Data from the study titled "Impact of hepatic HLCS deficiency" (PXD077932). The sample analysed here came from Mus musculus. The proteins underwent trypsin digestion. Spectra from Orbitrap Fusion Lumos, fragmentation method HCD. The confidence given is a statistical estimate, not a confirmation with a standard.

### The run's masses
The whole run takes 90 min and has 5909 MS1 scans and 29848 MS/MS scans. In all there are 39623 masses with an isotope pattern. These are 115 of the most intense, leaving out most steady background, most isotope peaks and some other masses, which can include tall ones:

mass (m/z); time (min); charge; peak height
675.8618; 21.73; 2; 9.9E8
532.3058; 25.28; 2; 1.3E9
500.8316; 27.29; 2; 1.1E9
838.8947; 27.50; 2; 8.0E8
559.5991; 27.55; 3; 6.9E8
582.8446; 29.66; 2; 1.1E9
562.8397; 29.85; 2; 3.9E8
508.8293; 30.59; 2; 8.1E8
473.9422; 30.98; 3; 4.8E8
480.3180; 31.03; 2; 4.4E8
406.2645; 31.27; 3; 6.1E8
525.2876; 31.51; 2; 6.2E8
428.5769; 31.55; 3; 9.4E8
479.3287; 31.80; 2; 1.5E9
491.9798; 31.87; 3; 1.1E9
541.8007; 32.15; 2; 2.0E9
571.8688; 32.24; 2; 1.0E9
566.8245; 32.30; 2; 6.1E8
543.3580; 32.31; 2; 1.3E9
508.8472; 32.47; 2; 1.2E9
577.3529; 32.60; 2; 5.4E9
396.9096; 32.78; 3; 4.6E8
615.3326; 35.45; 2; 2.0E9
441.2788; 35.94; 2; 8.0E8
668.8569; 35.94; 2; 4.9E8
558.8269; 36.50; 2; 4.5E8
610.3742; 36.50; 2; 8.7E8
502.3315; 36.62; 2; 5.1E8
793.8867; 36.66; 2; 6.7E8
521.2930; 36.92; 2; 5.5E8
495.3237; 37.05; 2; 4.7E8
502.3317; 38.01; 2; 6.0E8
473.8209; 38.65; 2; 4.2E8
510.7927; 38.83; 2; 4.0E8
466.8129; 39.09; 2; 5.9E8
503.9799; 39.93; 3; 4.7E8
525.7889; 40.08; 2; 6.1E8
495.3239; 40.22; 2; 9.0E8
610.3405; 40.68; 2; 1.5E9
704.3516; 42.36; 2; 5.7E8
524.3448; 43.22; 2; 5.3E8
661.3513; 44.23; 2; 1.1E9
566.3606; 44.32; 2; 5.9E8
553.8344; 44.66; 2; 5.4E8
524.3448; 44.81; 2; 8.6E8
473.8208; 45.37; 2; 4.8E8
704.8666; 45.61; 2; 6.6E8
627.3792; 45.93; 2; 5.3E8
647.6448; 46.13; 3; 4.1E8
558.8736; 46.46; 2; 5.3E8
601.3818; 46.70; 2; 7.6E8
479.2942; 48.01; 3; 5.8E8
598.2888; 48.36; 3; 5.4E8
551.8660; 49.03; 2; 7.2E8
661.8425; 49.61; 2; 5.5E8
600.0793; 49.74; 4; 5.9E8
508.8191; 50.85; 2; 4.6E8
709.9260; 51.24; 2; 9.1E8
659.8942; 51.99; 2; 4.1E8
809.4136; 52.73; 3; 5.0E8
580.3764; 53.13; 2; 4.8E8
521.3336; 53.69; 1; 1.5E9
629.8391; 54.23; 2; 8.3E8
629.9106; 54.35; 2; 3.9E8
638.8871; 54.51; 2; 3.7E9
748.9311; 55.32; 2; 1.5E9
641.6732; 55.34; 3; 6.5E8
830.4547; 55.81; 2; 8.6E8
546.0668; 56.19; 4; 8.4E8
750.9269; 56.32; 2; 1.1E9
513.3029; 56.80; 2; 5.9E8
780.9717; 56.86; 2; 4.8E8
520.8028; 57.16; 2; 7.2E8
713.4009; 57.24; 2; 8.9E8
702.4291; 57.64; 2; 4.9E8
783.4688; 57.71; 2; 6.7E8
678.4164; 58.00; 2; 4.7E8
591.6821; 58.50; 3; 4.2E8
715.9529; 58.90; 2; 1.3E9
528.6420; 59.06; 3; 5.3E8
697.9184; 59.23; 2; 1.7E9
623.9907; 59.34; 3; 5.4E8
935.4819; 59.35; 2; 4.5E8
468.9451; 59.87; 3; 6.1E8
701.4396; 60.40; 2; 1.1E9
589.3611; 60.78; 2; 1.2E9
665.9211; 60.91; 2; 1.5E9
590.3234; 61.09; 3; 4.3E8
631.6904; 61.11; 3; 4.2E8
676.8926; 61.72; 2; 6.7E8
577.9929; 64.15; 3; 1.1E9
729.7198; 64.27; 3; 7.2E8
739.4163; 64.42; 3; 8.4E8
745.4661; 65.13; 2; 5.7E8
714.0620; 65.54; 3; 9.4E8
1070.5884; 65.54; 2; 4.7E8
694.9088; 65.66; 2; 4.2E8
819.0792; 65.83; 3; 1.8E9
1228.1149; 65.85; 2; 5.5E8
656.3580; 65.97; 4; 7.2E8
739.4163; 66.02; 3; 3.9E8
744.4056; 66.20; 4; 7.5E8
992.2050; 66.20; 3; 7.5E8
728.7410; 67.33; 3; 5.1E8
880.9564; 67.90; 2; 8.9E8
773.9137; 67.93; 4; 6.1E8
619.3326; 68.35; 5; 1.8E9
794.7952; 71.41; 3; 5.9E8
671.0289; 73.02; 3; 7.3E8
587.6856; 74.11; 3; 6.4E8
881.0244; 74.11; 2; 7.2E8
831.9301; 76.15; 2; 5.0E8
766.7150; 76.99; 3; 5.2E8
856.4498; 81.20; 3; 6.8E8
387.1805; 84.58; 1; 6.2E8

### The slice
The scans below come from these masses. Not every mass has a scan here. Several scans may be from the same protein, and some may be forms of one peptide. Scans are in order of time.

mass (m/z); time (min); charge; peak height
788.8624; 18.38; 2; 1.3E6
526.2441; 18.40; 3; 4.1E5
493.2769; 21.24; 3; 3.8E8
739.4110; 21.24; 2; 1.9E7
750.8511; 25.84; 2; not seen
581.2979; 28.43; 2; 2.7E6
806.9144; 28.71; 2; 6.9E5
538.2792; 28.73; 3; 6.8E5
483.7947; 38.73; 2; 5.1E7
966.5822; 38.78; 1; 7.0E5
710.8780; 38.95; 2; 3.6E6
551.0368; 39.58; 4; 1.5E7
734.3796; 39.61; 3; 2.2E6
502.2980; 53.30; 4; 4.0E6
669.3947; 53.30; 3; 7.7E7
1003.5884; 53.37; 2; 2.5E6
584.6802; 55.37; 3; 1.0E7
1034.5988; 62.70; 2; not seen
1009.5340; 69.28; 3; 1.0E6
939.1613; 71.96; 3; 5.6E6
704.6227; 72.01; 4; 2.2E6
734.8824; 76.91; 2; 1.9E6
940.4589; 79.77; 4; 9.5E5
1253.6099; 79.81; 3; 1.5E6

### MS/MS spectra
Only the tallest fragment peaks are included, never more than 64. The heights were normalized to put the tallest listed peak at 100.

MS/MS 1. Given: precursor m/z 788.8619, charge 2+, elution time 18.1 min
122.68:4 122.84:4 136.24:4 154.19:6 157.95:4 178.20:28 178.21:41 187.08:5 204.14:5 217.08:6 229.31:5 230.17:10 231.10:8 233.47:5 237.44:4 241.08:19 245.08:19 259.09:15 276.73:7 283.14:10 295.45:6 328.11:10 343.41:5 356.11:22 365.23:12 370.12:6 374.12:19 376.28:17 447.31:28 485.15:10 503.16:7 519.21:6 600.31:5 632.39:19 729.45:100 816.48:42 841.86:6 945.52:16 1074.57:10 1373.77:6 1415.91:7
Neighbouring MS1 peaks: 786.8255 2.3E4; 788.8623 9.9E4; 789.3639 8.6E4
Putative peptide: EEDEEESPGQAK(+229.16)
Probability: 0.99
From: Calreticulin (Calr, P14211)
Peaks accounted for: 376.28: y1, 447.31: y2, 632.39: y4, 729.45: y5, 816.48: y6, 945.52: y7, 1074.57: y8, 259.09: b2, 374.12: b3, 503.16: b4, 241.08: b2-H2O, 356.11: b3-H2O, 485.15: b4-H2O, 231.10: a2, 217.08: int(ES), 245.08: int(ED), 283.14: int(PGQ), 230.17: tag ion

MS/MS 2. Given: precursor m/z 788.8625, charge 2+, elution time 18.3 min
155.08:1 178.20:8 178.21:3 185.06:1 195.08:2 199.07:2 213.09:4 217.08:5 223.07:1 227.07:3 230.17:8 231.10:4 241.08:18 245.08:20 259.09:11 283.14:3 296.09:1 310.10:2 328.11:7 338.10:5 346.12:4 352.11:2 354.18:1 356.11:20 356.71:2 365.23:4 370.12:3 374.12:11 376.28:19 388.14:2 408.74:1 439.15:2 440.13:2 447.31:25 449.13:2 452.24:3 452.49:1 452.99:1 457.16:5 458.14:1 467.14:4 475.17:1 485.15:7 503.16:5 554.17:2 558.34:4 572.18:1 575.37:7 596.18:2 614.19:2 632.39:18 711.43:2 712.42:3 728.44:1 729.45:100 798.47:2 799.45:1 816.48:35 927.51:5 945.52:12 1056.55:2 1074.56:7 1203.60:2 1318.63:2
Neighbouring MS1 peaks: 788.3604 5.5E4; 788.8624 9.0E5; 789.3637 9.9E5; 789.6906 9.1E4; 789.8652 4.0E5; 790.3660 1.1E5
The same precursor as scan 1 and at about the same time. Shared peaks include that scan's b4, y1, y2, y4, y5, y6, y7 and y8.
Putative peptide: EEDEEESPGQAK(+229.16)
Probability: 0.99
From: Calreticulin (Calr, P14211)
Peaks accounted for: 376.28: y1, 447.31: y2, 575.37: y3, 632.39: y4, 729.45: y5, 816.48: y6, 408.74: y6++, 945.52: y7, 1074.56: y8, 1203.60: y9, 1318.63: y10, 259.09: b2, 374.12: b3, 503.16: b4, 558.34: y3-NH3, 712.42: y5-NH3, 798.47: y6-H2O, 799.45: y6-NH3, 927.51: y7-H2O, 1056.55: y8-H2O, 241.08: b2-H2O, 356.11: b3-H2O, 485.15: b4-H2O, 614.19: b5-H2O, 231.10: a2, 346.12: a3, 475.17: a4, 155.08: int(PG), 199.07: int(ES-H2O), 217.08: int(ES), 227.07: int(ED-H2O), 245.08: int(ED), 283.14: int(PGQ), 354.18: int(PGQA), 370.12: int(EEE-H2O), 388.14: int(EEE), 230.17: tag ion

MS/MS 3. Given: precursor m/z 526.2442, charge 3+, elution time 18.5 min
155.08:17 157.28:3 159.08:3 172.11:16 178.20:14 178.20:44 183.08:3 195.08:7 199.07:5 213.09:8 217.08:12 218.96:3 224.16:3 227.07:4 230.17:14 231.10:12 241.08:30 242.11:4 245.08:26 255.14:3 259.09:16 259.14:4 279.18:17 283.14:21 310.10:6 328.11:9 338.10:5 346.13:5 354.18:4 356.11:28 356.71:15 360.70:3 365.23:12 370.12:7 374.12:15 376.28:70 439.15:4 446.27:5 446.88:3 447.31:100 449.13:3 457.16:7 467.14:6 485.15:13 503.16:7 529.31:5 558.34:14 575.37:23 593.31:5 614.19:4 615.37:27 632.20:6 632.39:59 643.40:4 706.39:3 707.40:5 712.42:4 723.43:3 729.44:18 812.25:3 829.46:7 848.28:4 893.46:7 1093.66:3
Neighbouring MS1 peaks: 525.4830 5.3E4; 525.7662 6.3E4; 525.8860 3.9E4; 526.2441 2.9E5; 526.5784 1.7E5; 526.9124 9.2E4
The same neutral mass as scan 2, in a different charge state and at about the same time. The peaks in common include that scan's b2, b3, b4, y1, y2, y3, y4 and y5.
Putative peptide: EEDEEESPGQAK(+229.16)
Probability: 0.99
From: Calreticulin (Calr, P14211)
Peaks accounted for: 376.28: y1, 447.31: y2, 224.16: y2++, 575.37: y3, 632.39: y4, 729.44: y5, 365.23: y5++, 259.09: b2, 374.12: b3, 503.16: b4, 632.20: b5, 848.28: b7, 558.34: y3-NH3, 615.37: y4-NH3, 712.42: y5-NH3, 356.71: y5-NH3++, 593.31: y9-H2O++, 241.08: b2-H2O, 356.11: b3-H2O, 485.15: b4-H2O, 614.19: b5-H2O, 231.10: a2, 346.13: a3, 155.08: int(PG), 199.07: int(ES-H2O), 217.08: int(ES), 227.07: int(ED-H2O), 242.11: int(SPG), 245.08: int(ED), 283.14: int(PGQ), 354.18: int(PGQA), 230.17: tag ion

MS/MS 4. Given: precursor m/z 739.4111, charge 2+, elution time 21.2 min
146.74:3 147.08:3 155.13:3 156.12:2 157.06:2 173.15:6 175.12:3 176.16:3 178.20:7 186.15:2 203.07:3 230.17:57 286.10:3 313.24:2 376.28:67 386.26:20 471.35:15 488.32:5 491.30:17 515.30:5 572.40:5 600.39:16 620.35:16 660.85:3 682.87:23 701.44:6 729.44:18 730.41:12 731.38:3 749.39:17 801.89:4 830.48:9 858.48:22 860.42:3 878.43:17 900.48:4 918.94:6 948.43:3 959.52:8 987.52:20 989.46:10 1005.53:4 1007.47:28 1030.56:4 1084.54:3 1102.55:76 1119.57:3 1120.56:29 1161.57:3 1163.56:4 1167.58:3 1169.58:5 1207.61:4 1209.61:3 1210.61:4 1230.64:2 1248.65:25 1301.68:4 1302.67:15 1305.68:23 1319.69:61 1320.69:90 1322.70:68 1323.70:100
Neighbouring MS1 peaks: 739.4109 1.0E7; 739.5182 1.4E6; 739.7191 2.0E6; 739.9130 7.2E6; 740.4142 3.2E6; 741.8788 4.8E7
Putative peptide: LK(+229.16)EEEEDK(+229.16)
Probability: 0.99
From: Calreticulin (Calr, P14211)
Peaks accounted for: 376.28: y1, 491.30: y2, 620.35: y3, 749.39: y4, 878.43: y5, 1007.47: y6, 682.87: y7++, 471.35: b2, 600.39: b3, 729.44: b4, 858.48: b5, 987.52: b6, 1102.55: b7, 731.38: y4-H2O, 860.42: y5-H2O, 989.46: y6-H2O, 1084.54: b7-H2O, 572.40: a3, 701.44: a4, 830.48: a5, 959.52: a6, 730.41: parent-H2O++, 230.17: tag ion

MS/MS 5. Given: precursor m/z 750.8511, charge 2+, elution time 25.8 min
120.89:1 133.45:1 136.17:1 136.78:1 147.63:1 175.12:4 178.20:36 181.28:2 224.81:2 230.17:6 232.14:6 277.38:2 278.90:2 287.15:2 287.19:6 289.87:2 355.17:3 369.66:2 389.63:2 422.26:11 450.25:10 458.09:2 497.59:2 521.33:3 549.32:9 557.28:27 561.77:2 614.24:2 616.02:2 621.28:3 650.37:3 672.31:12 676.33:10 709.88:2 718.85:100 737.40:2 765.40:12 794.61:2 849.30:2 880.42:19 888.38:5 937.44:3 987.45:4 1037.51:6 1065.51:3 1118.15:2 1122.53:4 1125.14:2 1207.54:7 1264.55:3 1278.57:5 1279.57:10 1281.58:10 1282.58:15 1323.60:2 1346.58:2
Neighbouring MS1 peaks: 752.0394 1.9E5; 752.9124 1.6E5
Putative peptide: (+229.16)-GYVTDDGQGM(+15.99)GR
Probability: 0.99
From: Fragile X messenger ribonucleoprotein 1 (Fmr1, P35922)
Peaks accounted for: 175.12: y1, 232.14: y2, 621.28: y6, 287.19: b1, 450.25: b2, 549.32: b3, 650.37: b4, 765.40: b5, 880.42: b6, 937.44: b7, 1065.51: b8, 1122.53: b9, 557.28: y6-CH4SO, 672.31: y7-CH4SO, 888.38: y9-CH4SO, 987.45: y10-CH4SO, 422.26: a2, 521.33: a3, 737.40: a5, 1037.51: a8, 718.85: parent-CH4SO++, 230.17: tag ion

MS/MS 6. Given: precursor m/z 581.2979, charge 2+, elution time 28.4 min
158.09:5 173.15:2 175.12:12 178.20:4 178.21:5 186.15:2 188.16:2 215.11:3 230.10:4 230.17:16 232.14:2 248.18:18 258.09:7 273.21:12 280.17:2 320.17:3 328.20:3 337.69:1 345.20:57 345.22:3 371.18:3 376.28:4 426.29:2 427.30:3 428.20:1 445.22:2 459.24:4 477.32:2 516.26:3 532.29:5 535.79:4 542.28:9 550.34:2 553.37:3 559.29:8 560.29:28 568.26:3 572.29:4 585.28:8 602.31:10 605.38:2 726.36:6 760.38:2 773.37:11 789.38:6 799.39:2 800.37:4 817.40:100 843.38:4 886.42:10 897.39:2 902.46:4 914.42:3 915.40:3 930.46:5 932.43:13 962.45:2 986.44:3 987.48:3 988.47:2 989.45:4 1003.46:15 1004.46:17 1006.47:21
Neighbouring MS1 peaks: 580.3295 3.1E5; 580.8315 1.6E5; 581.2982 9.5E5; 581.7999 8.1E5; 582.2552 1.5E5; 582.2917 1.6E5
Putative peptide: (+229.16)-N(+0.98)GGTPC(+57.02)LGR
Probability: 0.99
From: Complement component C8 alpha chain (C8a, Q8K182)
Peaks accounted for: 175.12: y1, 232.14: y2, 345.22: y3, 602.31: y5, 760.38: y7, 817.40: y8, 345.20: b1, 459.24: b3, 560.29: b4, 930.46: b7, 987.48: b8, 158.09: y1-NH3, 215.11: y2-NH3, 328.20: y3-NH3, 585.28: y5-NH3, 799.39: y8-H2O, 800.37: y8-NH3, 542.28: b4-H2O, 532.29: a4, 902.46: a7, 572.29: parent-H2O++, 230.10: int(PC(+57.02)-CO), 258.09: int(PC(+57.02)), 371.18: int(PC(+57.02)L), 428.20: int(PC(+57.02)LG), 230.17: tag ion

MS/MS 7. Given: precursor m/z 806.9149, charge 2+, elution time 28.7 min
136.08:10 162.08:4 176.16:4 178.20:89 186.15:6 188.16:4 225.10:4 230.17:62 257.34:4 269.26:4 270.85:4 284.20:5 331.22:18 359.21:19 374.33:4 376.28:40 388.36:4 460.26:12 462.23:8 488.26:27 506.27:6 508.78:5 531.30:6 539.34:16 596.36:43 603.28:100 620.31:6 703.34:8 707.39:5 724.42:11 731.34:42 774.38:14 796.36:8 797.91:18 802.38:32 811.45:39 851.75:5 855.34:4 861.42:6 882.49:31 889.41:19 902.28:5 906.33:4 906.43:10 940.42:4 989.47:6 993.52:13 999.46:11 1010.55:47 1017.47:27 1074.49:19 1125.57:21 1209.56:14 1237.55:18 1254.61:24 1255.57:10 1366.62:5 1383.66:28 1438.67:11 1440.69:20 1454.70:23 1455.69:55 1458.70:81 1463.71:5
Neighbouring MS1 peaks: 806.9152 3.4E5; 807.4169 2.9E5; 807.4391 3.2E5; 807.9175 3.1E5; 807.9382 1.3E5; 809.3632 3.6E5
Putative peptide: (+229.16)-EEDQASQGYK(+229.16)
Probability: 0.99
From: Rho GTPase-activating protein 35 (Arhgap35, Q91YM2)
Peaks accounted for: 376.28: y1, 539.34: y2, 596.36: y3, 724.42: y4, 811.45: y5, 882.49: y6, 1010.55: y7, 1125.57: y8, 1254.61: y9, 359.21: b1, 488.26: b2, 603.28: b3, 731.34: b4, 802.38: b5, 889.41: b6, 1017.47: b7, 1074.49: b8, 1237.55: b9, 707.39: y4-NH3, 993.52: y7-NH3, 999.46: b7-H2O, 331.22: a1, 460.26: a2, 703.34: a4, 774.38: a5, 861.42: a6, 989.47: a7, 1209.56: a9, 797.91: parent-H2O++, 136.08: Y immonium, 230.17: tag ion

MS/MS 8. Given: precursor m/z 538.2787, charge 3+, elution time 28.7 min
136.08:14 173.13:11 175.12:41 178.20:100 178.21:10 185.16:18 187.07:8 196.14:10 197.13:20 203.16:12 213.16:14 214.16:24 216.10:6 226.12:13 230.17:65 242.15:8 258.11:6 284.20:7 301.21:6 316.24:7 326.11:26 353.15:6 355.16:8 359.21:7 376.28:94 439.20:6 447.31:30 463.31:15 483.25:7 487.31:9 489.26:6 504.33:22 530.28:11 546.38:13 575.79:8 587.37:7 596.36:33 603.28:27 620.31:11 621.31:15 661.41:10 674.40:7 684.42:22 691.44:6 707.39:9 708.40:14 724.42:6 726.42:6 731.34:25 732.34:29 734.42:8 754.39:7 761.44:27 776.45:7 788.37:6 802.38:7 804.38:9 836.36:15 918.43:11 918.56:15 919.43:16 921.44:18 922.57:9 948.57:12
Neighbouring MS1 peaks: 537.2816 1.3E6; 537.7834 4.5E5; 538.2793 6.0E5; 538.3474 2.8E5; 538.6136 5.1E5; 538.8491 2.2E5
Same neutral mass as scan 7, at another charge and at about the same time. Recurring here: that scan's b1, b3, b4, b5, y1, y3 and y4.
Putative peptide: (+229.16)-EEDQASQGYK(+229.16)
Probability: 0.99
From: Rho GTPase-activating protein 35 (Arhgap35, Q91YM2)
Peaks accounted for: 376.28: y1, 596.36: y3, 724.42: y4, 359.21: b1, 603.28: b3, 731.34: b4, 802.38: b5, 707.39: y4-NH3, 136.08: Y immonium, 230.17: tag ion

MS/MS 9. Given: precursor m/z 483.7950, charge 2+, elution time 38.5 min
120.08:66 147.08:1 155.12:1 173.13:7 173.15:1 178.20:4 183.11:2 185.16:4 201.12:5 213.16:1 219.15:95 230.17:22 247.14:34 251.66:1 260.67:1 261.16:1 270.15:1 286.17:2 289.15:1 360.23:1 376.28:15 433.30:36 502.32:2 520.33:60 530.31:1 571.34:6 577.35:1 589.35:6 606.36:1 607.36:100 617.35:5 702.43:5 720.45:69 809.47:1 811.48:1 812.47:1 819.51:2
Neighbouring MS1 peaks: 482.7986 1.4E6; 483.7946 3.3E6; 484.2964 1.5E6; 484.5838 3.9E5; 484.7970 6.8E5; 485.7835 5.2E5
Putative peptide: FVLSSGK(+229.16)
Probability: 0.99
From: Calreticulin (Calr, P14211)
Peaks accounted for: 376.28: y1, 433.30: y2, 520.33: y3, 607.36: y4, 720.45: y5, 819.51: y6, 247.14: b2, 360.23: b3, 502.32: y3-H2O, 589.35: y4-H2O, 702.43: y5-H2O, 219.15: a2, 173.13: int(LS-CO), 183.11: int(LS-H2O), 185.16: int(VL-CO), 201.12: int(LS), 213.16: int(VL), 120.08: F immonium, 230.17: tag ion

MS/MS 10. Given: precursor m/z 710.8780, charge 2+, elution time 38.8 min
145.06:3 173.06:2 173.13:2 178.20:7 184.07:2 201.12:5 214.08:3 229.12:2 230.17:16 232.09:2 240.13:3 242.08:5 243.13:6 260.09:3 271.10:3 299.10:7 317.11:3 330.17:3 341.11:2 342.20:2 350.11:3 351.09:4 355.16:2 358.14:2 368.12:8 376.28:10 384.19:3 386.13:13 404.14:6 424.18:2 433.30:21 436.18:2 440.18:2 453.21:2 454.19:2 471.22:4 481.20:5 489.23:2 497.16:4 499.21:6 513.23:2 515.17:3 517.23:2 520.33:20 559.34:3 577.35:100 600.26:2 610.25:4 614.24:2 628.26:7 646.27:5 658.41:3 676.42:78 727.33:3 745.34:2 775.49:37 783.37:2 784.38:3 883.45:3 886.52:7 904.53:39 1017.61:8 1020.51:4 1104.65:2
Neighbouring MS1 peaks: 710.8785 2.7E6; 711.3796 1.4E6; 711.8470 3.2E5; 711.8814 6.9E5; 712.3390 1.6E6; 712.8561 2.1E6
Putative peptide: DGSGSIEVVGSGK(+229.16)
Probability: 0.99
From: Interferon-activable protein 204 (Ifi204, P0DOV2)
Peaks accounted for: 376.28: y1, 433.30: y2, 520.33: y3, 577.35: y4, 676.42: y5, 775.49: y6, 904.53: y7, 1017.61: y8, 1104.65: y9, 173.06: b2, 260.09: b3, 317.11: b4, 404.14: b5, 517.23: b6, 646.27: b7, 745.34: b8, 559.34: y4-H2O, 658.41: y5-H2O, 886.52: y7-H2O, 242.08: b3-H2O, 299.10: b4-H2O, 386.13: b5-H2O, 499.21: b6-H2O, 628.26: b7-H2O, 727.33: b8-H2O, 145.06: a2, 232.09: a3, 489.23: a6, 173.13: int(SI-CO), 201.12: int(SI), 229.12: int(EV), 243.13: int(IE), 330.17: int(SIE), 342.20: int(IEV), 230.17: tag ion

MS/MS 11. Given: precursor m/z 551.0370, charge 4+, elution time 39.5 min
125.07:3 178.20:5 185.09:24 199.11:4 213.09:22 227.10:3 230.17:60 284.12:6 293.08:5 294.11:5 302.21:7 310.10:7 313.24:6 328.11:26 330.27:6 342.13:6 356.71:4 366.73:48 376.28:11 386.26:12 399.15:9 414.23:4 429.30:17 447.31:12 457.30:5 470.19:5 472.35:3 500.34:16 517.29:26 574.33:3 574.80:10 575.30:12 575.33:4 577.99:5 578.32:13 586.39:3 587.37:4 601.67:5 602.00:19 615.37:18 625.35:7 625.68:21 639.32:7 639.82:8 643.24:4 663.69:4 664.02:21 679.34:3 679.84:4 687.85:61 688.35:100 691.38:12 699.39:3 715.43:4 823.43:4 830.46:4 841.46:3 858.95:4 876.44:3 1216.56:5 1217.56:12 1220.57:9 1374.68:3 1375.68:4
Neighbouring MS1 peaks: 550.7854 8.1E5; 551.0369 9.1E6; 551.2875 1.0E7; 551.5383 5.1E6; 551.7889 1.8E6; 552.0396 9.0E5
Putative peptide: DPDAAK(+229.16)PEDWDERAK(+229.16)
Probability: 0.99
From: Calreticulin (Calr, P14211)
Peaks accounted for: 376.28: y1, 447.31: y2, 302.21: y3++, 366.73: y4++, 517.29: y6++, 574.80: y7++, 639.32: y8++, 1374.68: y9, 687.85: y9++, 577.99: y10+++, 601.67: y11+++, 625.35: y12+++, 663.69: y13+++, 213.09: b2, 328.11: b3, 399.15: b4, 470.19: b5, 414.23: b6++, 429.30: y2-H2O, 586.39: y3-NH3, 715.43: y4-NH3, 830.46: y5-NH3, 679.34: y9-NH3++, 310.10: b3-H2O, 185.09: a2, 199.11: int(PE-CO), 227.10: int(PE), 284.12: int(PDA), 342.13: int(PED), 500.34: int(AAK(+229.16)), 615.37: int(DAAK(+229.16)), 643.24: int(PEDWD), 699.39: int(K(+229.16)PED), 230.17: tag ion, 575.30: y7++ isotope, 639.82: y8++ isotope, 679.84: y9-NH3++ isotope, 688.35: y9++ isotope, 1375.68: y9 isotope

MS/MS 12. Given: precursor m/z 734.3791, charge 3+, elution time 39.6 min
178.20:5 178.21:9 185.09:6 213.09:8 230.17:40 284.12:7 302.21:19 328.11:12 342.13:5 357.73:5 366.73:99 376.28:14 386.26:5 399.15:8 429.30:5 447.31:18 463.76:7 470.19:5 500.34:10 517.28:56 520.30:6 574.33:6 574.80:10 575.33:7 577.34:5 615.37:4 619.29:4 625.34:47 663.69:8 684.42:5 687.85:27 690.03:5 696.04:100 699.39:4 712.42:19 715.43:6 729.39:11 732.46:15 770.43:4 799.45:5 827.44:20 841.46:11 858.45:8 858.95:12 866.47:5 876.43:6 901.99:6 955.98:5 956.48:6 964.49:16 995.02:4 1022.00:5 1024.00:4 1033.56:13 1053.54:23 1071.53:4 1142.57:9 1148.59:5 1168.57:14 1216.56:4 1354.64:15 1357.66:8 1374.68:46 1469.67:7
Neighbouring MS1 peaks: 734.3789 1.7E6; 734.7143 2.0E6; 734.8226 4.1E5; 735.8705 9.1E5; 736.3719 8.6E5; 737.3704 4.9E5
Same neutral mass as scan 11, in a different charge state and at about the same time. Shared peaks include that scan's y3++, y4++, y6++, y7++, y9, y9++, y12+++ and y13+++.
Putative peptide: DPDAAK(+229.16)PEDWDERAK(+229.16)
Probability: 0.99
From: Calreticulin (Calr, P14211)
Peaks accounted for: 376.28: y1, 447.31: y2, 302.21: y3++, 732.46: y4, 366.73: y4++, 1033.56: y6, 517.28: y6++, 1148.59: y7, 574.80: y7++, 1374.68: y9, 687.85: y9++, 866.47: y10++, 901.99: y11++, 625.34: y12+++, 995.02: y13++, 663.69: y13+++, 696.04: y14+++, 213.09: b2, 328.11: b3, 399.15: b4, 470.19: b5, 827.44: b6, 1053.54: b8, 1168.57: b9, 1354.64: b10, 1469.67: b11, 429.30: y2-H2O, 715.43: y4-NH3, 357.73: y4-H2O++, 1357.66: y9-NH3, 185.09: a2, 799.45: a6, 284.12: int(PDA), 342.13: int(PED), 500.34: int(AAK(+229.16)), 615.37: int(DAAK(+229.16)), 699.39: int(K(+229.16)PED), 712.42: int(PDAAK(+229.16)), 230.17: tag ion

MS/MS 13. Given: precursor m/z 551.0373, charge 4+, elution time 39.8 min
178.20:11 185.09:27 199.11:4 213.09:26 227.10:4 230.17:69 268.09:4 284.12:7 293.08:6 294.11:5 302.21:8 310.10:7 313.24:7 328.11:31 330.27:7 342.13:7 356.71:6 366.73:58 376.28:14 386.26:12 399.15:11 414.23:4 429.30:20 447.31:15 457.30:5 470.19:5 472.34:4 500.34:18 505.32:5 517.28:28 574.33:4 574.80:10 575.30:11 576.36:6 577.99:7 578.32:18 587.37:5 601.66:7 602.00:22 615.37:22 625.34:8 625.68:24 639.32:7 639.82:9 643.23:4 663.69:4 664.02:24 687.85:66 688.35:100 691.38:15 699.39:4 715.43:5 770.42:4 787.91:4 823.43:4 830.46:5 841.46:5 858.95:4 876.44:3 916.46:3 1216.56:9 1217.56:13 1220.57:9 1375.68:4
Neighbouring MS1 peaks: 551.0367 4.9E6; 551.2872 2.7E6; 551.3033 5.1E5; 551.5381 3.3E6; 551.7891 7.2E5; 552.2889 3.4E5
The same precursor as scan 11 and at about the same time. The peaks in common include scan 11's y6++, y7++, y8++, y9++, y10+++, y11+++, y12+++ and y13+++.
Putative peptide: DPDAAK(+229.16)PEDWDERAK(+229.16)
Probability: 0.99
From: Calreticulin (Calr, P14211)
Peaks accounted for: 376.28: y1, 447.31: y2, 302.21: y3++, 366.73: y4++, 517.28: y6++, 574.80: y7++, 639.32: y8++, 687.85: y9++, 577.99: y10+++, 601.66: y11+++, 625.34: y12+++, 663.69: y13+++, 213.09: b2, 328.11: b3, 399.15: b4, 470.19: b5, 414.23: b6++, 429.30: y2-H2O, 715.43: y4-NH3, 830.46: y5-NH3, 310.10: b3-H2O, 185.09: a2, 284.12: int(PDA), 342.13: int(PED), 500.34: int(AAK(+229.16)), 615.37: int(DAAK(+229.16)), 643.23: int(PEDWD), 699.39: int(K(+229.16)PED), 230.17: tag ion, 575.30: y7++ isotope, 639.82: y8++ isotope, 688.35: y9++ isotope

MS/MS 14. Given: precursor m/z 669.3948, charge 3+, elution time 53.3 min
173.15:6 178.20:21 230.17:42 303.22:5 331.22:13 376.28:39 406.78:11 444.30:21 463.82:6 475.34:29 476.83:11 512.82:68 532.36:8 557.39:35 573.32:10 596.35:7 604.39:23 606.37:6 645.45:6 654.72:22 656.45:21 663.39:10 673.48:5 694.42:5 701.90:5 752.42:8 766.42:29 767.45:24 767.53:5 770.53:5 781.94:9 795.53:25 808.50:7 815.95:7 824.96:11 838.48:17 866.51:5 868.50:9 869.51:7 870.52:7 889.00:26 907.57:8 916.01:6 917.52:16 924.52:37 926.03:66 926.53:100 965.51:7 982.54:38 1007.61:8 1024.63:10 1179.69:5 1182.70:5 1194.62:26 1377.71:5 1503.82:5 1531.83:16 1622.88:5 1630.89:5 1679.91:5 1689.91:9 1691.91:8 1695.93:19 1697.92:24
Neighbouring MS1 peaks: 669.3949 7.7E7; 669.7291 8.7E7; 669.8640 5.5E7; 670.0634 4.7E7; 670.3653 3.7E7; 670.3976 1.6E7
Putative peptide: (+229.16)-TLIVRPDNTYEVK(+229.16)
Probability: 0.99
From: Calreticulin (Calr, P14211)
Peaks accounted for: 376.28: y1, 475.34: y2, 604.39: y3, 767.45: y4, 868.50: y5, 982.54: y6, 1194.62: y8, 781.94: y11++, 838.48: y12++, 331.22: b1, 444.30: b2, 557.39: b3, 656.45: b4, 406.78: b5++, 1024.63: b7, 512.82: b7++, 701.90: b10++, 1531.83: b11, 766.42: b11++, 1630.89: b12, 815.95: b12++, 965.51: y6-NH3, 795.53: b5-NH3, 1007.61: b7-NH3, 303.22: a1, 663.39: parent-H2O+++, 230.17: tag ion

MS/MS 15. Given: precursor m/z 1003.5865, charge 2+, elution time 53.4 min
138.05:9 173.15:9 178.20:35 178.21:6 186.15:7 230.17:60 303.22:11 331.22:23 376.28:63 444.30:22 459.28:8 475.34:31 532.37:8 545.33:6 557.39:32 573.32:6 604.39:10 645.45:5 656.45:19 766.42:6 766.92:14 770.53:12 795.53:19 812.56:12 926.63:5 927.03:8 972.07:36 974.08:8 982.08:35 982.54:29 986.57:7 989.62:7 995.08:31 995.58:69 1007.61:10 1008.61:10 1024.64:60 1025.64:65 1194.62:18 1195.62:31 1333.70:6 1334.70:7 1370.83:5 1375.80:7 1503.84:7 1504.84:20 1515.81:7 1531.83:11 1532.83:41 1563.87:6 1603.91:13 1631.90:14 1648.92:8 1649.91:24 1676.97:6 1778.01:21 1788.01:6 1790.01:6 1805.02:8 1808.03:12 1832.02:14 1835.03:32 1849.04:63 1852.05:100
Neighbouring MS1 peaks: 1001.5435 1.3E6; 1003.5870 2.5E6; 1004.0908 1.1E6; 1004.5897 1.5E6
The same neutral mass as scan 14, at another charge and at about the same time. The peaks in common include scan 14's b7, b11, b11++, y1, y2, y3, y6 and y8.
Putative peptide: (+229.16)-TLIVRPDNTYEVK(+229.16)
Probability: 0.99
From: Calreticulin (Calr, P14211)
Peaks accounted for: 376.28: y1, 475.34: y2, 604.39: y3, 982.54: y6, 1194.62: y8, 331.22: b1, 444.30: b2, 557.39: b3, 656.45: b4, 812.56: b5, 1024.64: b7, 1531.83: b11, 766.42: b11++, 1333.70: y9-NH3, 795.53: b5-NH3, 1007.61: b7-NH3, 303.22: a1, 1503.84: a11, 995.08: parent-NH3++, 230.17: tag ion, 1008.61: b7-NH3 isotope, 1025.64: b7 isotope, 1334.70: y9-NH3 isotope

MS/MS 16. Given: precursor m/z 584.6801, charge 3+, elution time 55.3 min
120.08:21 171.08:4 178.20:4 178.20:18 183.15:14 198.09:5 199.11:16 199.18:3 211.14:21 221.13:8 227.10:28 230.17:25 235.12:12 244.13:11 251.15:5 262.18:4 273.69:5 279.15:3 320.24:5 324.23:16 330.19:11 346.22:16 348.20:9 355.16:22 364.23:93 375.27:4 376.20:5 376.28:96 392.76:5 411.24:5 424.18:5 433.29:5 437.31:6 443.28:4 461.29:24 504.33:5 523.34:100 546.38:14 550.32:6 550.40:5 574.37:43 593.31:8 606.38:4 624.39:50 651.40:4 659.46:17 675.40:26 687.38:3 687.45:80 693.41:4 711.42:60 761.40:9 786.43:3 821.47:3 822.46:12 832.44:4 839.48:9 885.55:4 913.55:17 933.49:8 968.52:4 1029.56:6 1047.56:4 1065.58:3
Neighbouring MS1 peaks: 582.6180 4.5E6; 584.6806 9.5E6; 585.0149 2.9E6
Putative peptide: LLHPIIPEQSTFK(+229.16)
Probability: 0.99
From: Protein SGT1 homolog (Sugt1, Q9CX34)
Peaks accounted for: 376.28: y1, 523.34: y2, 262.18: y2++, 624.39: y3, 711.42: y4, 839.48: y5, 968.52: y6, 1065.58: y7, 364.23: b3, 461.29: b4, 574.37: b5, 687.45: b6, 392.76: b7++, 913.55: b8, 606.38: y3-H2O, 693.41: y4-H2O, 821.47: y5-H2O, 822.46: y5-NH3, 411.24: y5-H2O++, 1047.56: y7-H2O, 346.22: b3-H2O, 443.28: b4-H2O, 199.18: a2, 433.29: a4, 546.38: a5, 659.46: a6, 885.55: a8, 183.15: int(PI-CO), 199.11: int(PE-CO), 211.14: int(PI), 227.10: int(PE), 235.12: int(HP), 251.15: int(LH), 324.23: int(PII), 348.20: int(LHP), 355.16: int(PEQ), 550.32: int(PIIPE), 120.08: F immonium, 230.17: tag ion

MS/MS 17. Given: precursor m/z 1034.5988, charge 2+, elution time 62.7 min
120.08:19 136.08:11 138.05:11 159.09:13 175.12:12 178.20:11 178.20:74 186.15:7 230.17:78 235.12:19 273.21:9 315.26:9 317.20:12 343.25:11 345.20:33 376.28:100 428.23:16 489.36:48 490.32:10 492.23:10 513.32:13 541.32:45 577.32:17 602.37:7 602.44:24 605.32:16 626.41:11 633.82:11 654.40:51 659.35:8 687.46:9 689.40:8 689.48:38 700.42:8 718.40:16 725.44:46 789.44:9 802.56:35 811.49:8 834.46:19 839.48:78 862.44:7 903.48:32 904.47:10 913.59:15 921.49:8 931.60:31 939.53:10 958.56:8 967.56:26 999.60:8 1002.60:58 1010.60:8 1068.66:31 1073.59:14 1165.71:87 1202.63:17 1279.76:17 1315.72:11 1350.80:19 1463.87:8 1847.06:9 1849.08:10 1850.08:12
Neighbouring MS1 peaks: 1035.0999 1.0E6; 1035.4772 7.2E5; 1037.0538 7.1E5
Putative peptide: (+229.16)-DM(+15.99)LLANPHELSLLK(+229.16)
Probability: 0.99
From: Protein DDI1 homolog 2 (Ddi2, A2ADY9)
Peaks accounted for: 376.28: y1, 489.36: y2, 602.44: y3, 689.48: y4, 802.56: y5, 931.60: y6, 1068.66: y7, 1165.71: y8, 1279.76: y9, 1350.80: y10, 1463.87: y11, 345.20: b1, 492.23: b2, 605.32: b3, 718.40: b4, 789.44: b5, 903.48: b6, 633.82: b9++, 913.59: y6-H2O, 428.23: b2-CH4SO, 541.32: b3-CH4SO, 654.40: b4-CH4SO, 725.44: b5-CH4SO, 839.48: b6-CH4SO, 1073.59: b8-CH4SO, 1202.63: b9-CH4SO, 1315.72: b10-CH4SO, 317.20: a1, 577.32: a3, 1002.60: parent-CH4SO++, 235.12: int(PH), 230.17: tag ion

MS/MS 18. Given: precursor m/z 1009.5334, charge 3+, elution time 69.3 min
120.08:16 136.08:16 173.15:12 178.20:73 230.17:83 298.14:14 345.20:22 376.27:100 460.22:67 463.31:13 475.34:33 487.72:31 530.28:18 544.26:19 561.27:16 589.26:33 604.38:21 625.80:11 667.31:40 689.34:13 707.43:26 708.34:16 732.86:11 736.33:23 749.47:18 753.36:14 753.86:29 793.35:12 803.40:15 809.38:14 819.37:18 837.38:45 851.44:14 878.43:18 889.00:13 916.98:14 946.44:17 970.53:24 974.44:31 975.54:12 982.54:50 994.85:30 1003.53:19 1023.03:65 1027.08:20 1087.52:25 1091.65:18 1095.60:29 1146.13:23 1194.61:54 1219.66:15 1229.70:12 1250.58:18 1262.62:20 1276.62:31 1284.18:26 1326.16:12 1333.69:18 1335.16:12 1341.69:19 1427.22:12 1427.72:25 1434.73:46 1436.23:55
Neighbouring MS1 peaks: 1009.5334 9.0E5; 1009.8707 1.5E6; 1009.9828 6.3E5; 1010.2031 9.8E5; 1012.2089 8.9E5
Compared with scan 14, the neutral mass is about 1020.42 Da heavier. The peaks in common include that scan's y1, y2, y3, y6 and y8. Moved by the same mass, divided by the ion's charge: scan 14's b5++ to 916.98 (b13++ here), b7++ to 1023.03 (b15++ here), b11++ to 1276.62 (b19++ here), b12++ to 1326.16 (b20++ here).
Putative peptide: (+229.16)-DDEFTHLYTLIVRPDNTYEVK(+229.16)
Probability: 0.99
From: Calreticulin (Calr, P14211)
Peaks accounted for: 376.27: y1, 475.34: y2, 604.38: y3, 982.54: y6, 1194.61: y8, 889.00: y13++, 970.53: y14++, 1027.08: y15++, 1095.60: y16++, 1146.13: y17++, 1219.66: y18++, 1284.18: y19++, 1341.69: y20++, 345.20: b1, 460.22: b2, 589.26: b3, 736.33: b4, 837.38: b5, 974.44: b6, 487.72: b6++, 1087.52: b7, 544.26: b7++, 1250.58: b8, 625.80: b8++, 732.86: b10++, 916.98: b13++, 1023.03: b15++, 1276.62: b19++, 1326.16: b20++, 1333.69: y9-NH3, 819.37: b5-H2O, 667.31: b9-H2O++, 561.27: a3, 708.34: a4, 809.38: a5, 946.44: a6, 1003.53: parent-H2O+++, 120.08: F immonium, 136.08: Y immonium, 230.17: tag ion

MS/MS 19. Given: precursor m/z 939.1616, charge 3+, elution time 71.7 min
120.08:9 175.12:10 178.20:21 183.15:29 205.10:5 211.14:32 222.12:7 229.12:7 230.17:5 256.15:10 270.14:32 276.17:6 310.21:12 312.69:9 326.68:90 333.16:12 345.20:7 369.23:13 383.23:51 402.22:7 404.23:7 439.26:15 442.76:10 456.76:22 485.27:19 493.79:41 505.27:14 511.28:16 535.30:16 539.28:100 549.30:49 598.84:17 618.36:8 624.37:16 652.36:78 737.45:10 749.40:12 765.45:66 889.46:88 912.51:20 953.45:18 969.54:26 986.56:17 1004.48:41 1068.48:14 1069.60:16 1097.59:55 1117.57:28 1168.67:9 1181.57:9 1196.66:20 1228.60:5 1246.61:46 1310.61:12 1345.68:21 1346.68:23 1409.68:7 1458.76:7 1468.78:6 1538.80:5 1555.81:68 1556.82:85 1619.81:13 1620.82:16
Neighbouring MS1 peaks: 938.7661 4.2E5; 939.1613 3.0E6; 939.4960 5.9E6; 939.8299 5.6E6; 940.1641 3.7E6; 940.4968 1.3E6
Putative peptide: (+229.16)-DGHLLFGQVPLVEIDGM(+15.99)MLTQTR
Probability: 0.95
From: Glutathione S-transferase A4 (Gsta4, P24472)
Peaks accounted for: 175.12: y1, 276.17: y2, 404.23: y3, 505.27: y4, 618.36: y5, 749.40: y6, 953.45: y8, 1068.48: y9, 1181.57: y10, 1310.61: y11, 1409.68: y12, 1619.81: y14, 345.20: b1, 402.22: b2, 539.28: b3, 270.14: b3++, 652.36: b4, 326.68: b4++, 765.45: b5, 383.23: b5++, 912.51: b6, 456.76: b6++, 969.54: b7, 485.27: b7++, 1097.59: b8, 549.30: b8++, 1196.66: b9, 598.84: b9++, 889.46: y8-CH4SO, 1004.48: y9-CH4SO, 1117.57: y10-CH4SO, 1246.61: y11-CH4SO, 1345.68: y12-CH4SO, 1458.76: y13-CH4SO, 1555.81: y14-CH4SO, 511.28: a3, 624.37: a4, 737.45: a5, 1069.60: a8, 1168.67: a9, 183.15: int(PL-CO), 205.10: int(FG), 211.14: int(PL), 229.12: int(VE), 310.21: int(VPL), 333.16: int(FGQ), 439.26: int(PLVE), 120.08: F immonium, 230.17: tag ion, 1346.68: y12-CH4SO isotope, 1556.82: y14-CH4SO isotope, 1620.82: y14 isotope

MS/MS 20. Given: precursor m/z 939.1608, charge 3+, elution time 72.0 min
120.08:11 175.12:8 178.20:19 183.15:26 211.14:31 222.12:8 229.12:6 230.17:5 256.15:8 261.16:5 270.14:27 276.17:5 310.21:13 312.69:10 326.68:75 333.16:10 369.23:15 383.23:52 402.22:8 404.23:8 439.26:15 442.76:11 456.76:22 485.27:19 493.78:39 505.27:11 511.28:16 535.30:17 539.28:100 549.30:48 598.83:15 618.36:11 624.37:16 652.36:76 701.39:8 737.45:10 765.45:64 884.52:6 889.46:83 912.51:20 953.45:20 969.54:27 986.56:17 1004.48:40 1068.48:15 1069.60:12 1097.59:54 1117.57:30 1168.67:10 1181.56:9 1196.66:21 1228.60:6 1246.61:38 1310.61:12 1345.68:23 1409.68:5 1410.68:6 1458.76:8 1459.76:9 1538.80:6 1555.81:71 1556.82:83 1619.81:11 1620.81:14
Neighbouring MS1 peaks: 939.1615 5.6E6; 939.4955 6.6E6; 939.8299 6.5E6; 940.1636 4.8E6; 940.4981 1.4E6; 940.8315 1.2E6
The same precursor as scan 19 and at about the same time. Recurring here: scan 19's y4, y5, y8, y9, y10, y11, y12 and y14.
Putative peptide: (+229.16)-DGHLLFGQVPLVEIDGM(+15.99)MLTQTR
Probability: 0.50
Other contenders: (+229.16)-DGHLLFGQVPLVEIDGMM(+15.99)LTQTR - 0.50
The doubt is over which residue is modified.
From: Glutathione S-transferase A4 (Gsta4, P24472)
Peaks accounted for, taking the likeliest candidate: 175.12: y1, 276.17: y2, 404.23: y3, 505.27: y4, 618.36: y5, 953.45: y8, 1068.48: y9, 1181.56: y10, 1310.61: y11, 1409.68: y12, 1619.81: y14, 402.22: b2, 539.28: b3, 270.14: b3++, 652.36: b4, 326.68: b4++, 765.45: b5, 383.23: b5++, 912.51: b6, 456.76: b6++, 969.54: b7, 485.27: b7++, 1097.59: b8, 549.30: b8++, 1196.66: b9, 598.83: b9++, 889.46: y8-CH4SO, 1004.48: y9-CH4SO, 1117.57: y10-CH4SO, 1246.61: y11-CH4SO, 1345.68: y12-CH4SO, 1458.76: y13-CH4SO, 1555.81: y14-CH4SO, 511.28: a3, 624.37: a4, 737.45: a5, 884.52: a6, 1069.60: a8, 1168.67: a9, 183.15: int(PL-CO), 211.14: int(PL), 229.12: int(VE), 261.16: int(LF), 310.21: int(VPL), 333.16: int(FGQ), 439.26: int(PLVE), 120.08: F immonium, 230.17: tag ion, 1410.68: y12 isotope, 1459.76: y13-CH4SO isotope, 1556.82: y14-CH4SO isotope, 1620.81: y14 isotope

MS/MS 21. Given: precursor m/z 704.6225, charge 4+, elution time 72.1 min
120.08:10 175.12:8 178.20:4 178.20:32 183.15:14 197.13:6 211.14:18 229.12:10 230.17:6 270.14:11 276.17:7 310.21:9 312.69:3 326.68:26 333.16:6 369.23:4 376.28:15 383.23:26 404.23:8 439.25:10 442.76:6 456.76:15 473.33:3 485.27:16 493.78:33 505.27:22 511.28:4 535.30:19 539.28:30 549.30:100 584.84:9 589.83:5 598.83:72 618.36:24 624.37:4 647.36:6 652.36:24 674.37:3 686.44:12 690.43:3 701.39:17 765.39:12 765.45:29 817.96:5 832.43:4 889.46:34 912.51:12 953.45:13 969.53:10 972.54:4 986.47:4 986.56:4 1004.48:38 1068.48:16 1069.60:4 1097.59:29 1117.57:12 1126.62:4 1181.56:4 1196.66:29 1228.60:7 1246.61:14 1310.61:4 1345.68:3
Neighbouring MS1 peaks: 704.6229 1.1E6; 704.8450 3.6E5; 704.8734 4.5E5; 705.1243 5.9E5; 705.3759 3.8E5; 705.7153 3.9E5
Same neutral mass as scan 19, in a different charge state and at about the same time. A modification may sit on another residue here, which would move the fragments between the two sites. Recurring here: that scan's y2, y3, y4, y5, y8, y9, y10 and y11.
Putative peptide: (+229.16)-DGHLLFGQVPLVEIDGMM(+15.99)LTQTR
Probability: 0.90
Other contenders: (+229.16)-DGHLLFGQVPLVEIDGM(+15.99)MLTQTR - 0.05
The doubt is over which residue is modified.
From: Glutathione S-transferase A4 (Gsta4, P24472)
Peaks accounted for, taking the likeliest candidate: 175.12: y1, 276.17: y2, 404.23: y3, 505.27: y4, 618.36: y5, 765.39: y6, 953.45: y8, 1068.48: y9, 1181.56: y10, 1310.61: y11, 539.28: b3, 270.14: b3++, 652.36: b4, 326.68: b4++, 765.45: b5, 383.23: b5++, 912.51: b6, 456.76: b6++, 969.53: b7, 485.27: b7++, 1097.59: b8, 549.30: b8++, 1196.66: b9, 598.83: b9++, 647.36: b10++, 817.96: b13++, 701.39: y6-CH4SO, 832.43: y7-CH4SO, 889.46: y8-CH4SO, 1004.48: y9-CH4SO, 1117.57: y10-CH4SO, 1246.61: y11-CH4SO, 1345.68: y12-CH4SO, 589.83: b9-H2O++, 511.28: a3, 624.37: a4, 1069.60: a8, 183.15: int(PL-CO), 197.13: int(VP), 211.14: int(PL), 229.12: int(VE), 310.21: int(VPL), 333.16: int(FGQ), 439.25: int(PLVE), 120.08: F immonium, 230.17: tag ion

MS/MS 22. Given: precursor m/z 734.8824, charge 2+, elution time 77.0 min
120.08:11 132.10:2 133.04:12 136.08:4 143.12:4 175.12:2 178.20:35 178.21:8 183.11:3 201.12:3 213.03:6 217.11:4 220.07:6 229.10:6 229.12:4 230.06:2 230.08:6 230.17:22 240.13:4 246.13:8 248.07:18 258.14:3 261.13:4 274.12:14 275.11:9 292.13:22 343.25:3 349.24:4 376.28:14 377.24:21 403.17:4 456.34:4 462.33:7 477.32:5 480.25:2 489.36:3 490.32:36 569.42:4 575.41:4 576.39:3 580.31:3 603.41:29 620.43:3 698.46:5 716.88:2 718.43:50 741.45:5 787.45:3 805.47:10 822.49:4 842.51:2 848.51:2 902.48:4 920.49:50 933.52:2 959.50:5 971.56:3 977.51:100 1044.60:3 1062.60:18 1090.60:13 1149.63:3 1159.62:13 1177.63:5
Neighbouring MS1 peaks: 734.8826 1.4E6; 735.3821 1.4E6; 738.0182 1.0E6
Putative peptide: (+229.16)-FLLDSDGLSC(+57.02)L
Probability: 0.99
From: Large ribosomal subunit protein mL46 (Mrpl46, Q9EQI8)
Peaks accounted for: 132.10: y1, 292.13: y2, 377.24: b1, 490.32: b2, 603.41: b3, 718.43: b4, 805.47: b5, 920.49: b6, 977.51: b7, 1090.60: b8, 1177.63: b9, 274.12: y2-H2O, 787.45: b5-H2O, 902.48: b6-H2O, 959.50: b7-H2O, 1159.62: b9-H2O, 349.24: a1, 462.33: a2, 575.41: a3, 1062.60: a8, 1149.63: a9, 183.11: int(LS-H2O), 201.12: int(LS), 220.07: int(SC(+57.02)-CO), 229.12: int(LD), 230.06: int(SC(+57.02)-H2O), 240.13: int(GLS-H2O), 248.07: int(SC(+57.02)), 258.14: int(GLS), 120.08: F immonium, 133.04: C(cam) immonium, 230.17: tag ion

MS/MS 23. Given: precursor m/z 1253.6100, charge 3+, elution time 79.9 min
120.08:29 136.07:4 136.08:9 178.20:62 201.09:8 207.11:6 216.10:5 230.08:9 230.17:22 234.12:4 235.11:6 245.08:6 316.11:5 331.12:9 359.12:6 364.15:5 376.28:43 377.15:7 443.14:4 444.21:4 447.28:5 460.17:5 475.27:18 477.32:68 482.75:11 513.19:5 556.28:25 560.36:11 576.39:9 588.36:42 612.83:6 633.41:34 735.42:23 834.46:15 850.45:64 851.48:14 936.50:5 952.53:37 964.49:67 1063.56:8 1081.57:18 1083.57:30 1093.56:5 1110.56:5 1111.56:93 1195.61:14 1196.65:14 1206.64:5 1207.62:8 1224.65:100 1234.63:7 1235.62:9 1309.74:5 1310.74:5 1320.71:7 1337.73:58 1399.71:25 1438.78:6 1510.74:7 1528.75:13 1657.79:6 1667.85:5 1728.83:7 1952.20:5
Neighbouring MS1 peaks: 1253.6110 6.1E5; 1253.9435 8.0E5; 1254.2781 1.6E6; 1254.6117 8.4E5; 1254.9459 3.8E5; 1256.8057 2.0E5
Putative peptide: (+229.16)-SGTIFDNFLITNDEAYAEEFGNETW(+31.99)GVTK(+229.16)
Probability: 0.90
From: Calreticulin (Calr, P14211)
Peaks accounted for: 376.28: y1, 477.32: y2, 576.39: y3, 633.41: y4, 851.48: y5, 952.53: y6, 1081.57: y7, 1195.61: y8, 1399.71: y10, 1528.75: y11, 1657.79: y12, 1728.83: y13, 475.27: b3, 588.36: b4, 735.42: b5, 850.45: b6, 964.49: b7, 1111.56: b8, 1224.65: b9, 1337.73: b10, 1438.78: b11, 1667.85: b13, 834.46: y5-NH3, 1063.56: y7-H2O, 1234.63: y9-H2O, 1235.62: y9-NH3, 1510.74: y11-H2O, 1093.56: b8-H2O, 1206.64: b9-H2O, 1207.62: b9-NH3, 1320.71: b10-NH3, 447.28: a3, 560.36: a4, 936.50: a7, 1083.57: a8, 1196.65: a9, 1309.74: a10, 201.09: int(EA), 207.11: int(AY-CO), 216.10: int(TN), 230.08: int(DN), 235.11: int(AY), 245.08: int(DE), 316.11: int(DEA), 331.12: int(TND), 359.12: int(NDE), 364.15: int(EAY), 377.15: int(FDN), 444.21: int(ITND), 460.17: int(TNDE), 120.08: F immonium, 136.08: Y immonium, 230.17: tag ion, 1310.74: a10 isotope

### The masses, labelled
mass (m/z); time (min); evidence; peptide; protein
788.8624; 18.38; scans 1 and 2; EEDEEESPGQAK(+229.16); Calr
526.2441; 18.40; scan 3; EEDEEESPGQAK(+229.16); Calr
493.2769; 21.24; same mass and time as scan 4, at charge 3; LK(+229.16)EEEEDK(+229.16); Calr
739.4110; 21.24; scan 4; LK(+229.16)EEEEDK(+229.16); Calr
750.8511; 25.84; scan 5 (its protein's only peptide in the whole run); (+229.16)-GYVTDDGQGM(+15.99)GR; Fmr1 (rests on one peptide)
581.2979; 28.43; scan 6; (+229.16)-N(+0.98)GGTPC(+57.02)LGR; C8a
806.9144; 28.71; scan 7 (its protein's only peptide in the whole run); (+229.16)-EEDQASQGYK(+229.16); Arhgap35 (rests on one peptide)
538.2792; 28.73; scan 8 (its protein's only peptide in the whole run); (+229.16)-EEDQASQGYK(+229.16); Arhgap35 (rests on one peptide)
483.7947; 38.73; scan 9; FVLSSGK(+229.16); Calr
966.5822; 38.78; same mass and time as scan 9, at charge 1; FVLSSGK(+229.16); Calr
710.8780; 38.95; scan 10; DGSGSIEVVGSGK(+229.16); Ifi204
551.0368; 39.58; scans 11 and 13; DPDAAK(+229.16)PEDWDERAK(+229.16); Calr
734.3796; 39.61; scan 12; DPDAAK(+229.16)PEDWDERAK(+229.16); Calr
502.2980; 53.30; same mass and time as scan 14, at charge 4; (+229.16)-TLIVRPDNTYEVK(+229.16); Calr
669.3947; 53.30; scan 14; (+229.16)-TLIVRPDNTYEVK(+229.16); Calr
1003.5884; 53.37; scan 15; (+229.16)-TLIVRPDNTYEVK(+229.16); Calr
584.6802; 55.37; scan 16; LLHPIIPEQSTFK(+229.16); Sugt1
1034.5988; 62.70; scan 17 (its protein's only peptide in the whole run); (+229.16)-DM(+15.99)LLANPHELSLLK(+229.16); Ddi2 (rests on one peptide)
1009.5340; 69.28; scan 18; (+229.16)-DDEFTHLYTLIVRPDNTYEVK(+229.16); Calr
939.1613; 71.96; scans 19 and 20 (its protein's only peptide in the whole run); (+229.16)-DGHLLFGQVPLVEIDGM(+15.99)MLTQTR; Gsta4 (rests on one peptide)
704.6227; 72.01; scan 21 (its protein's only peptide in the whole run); (+229.16)-DGHLLFGQVPLVEIDGMM(+15.99)LTQTR (site uncertain); Gsta4 (rests on one peptide)
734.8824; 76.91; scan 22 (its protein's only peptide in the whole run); (+229.16)-FLLDSDGLSC(+57.02)L; Mrpl46 (rests on one peptide)
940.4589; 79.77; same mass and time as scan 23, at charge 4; (+229.16)-SGTIFDNFLITNDEAYAEEFGNETW(+31.99)GVTK(+229.16); Calr
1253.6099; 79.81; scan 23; (+229.16)-SGTIFDNFLITNDEAYAEEFGNETW(+31.99)GVTK(+229.16); Calr

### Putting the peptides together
- Scans 1, 2, 3, 4, 9, 11, 12, 13, 14, 15, 18 and 23: 7 peptides of Calreticulin (Calr, P14211). These scans cover residues 49-55, 165-185, 210-224, 323-351, 367-374 and 402-413 of its 416 residues.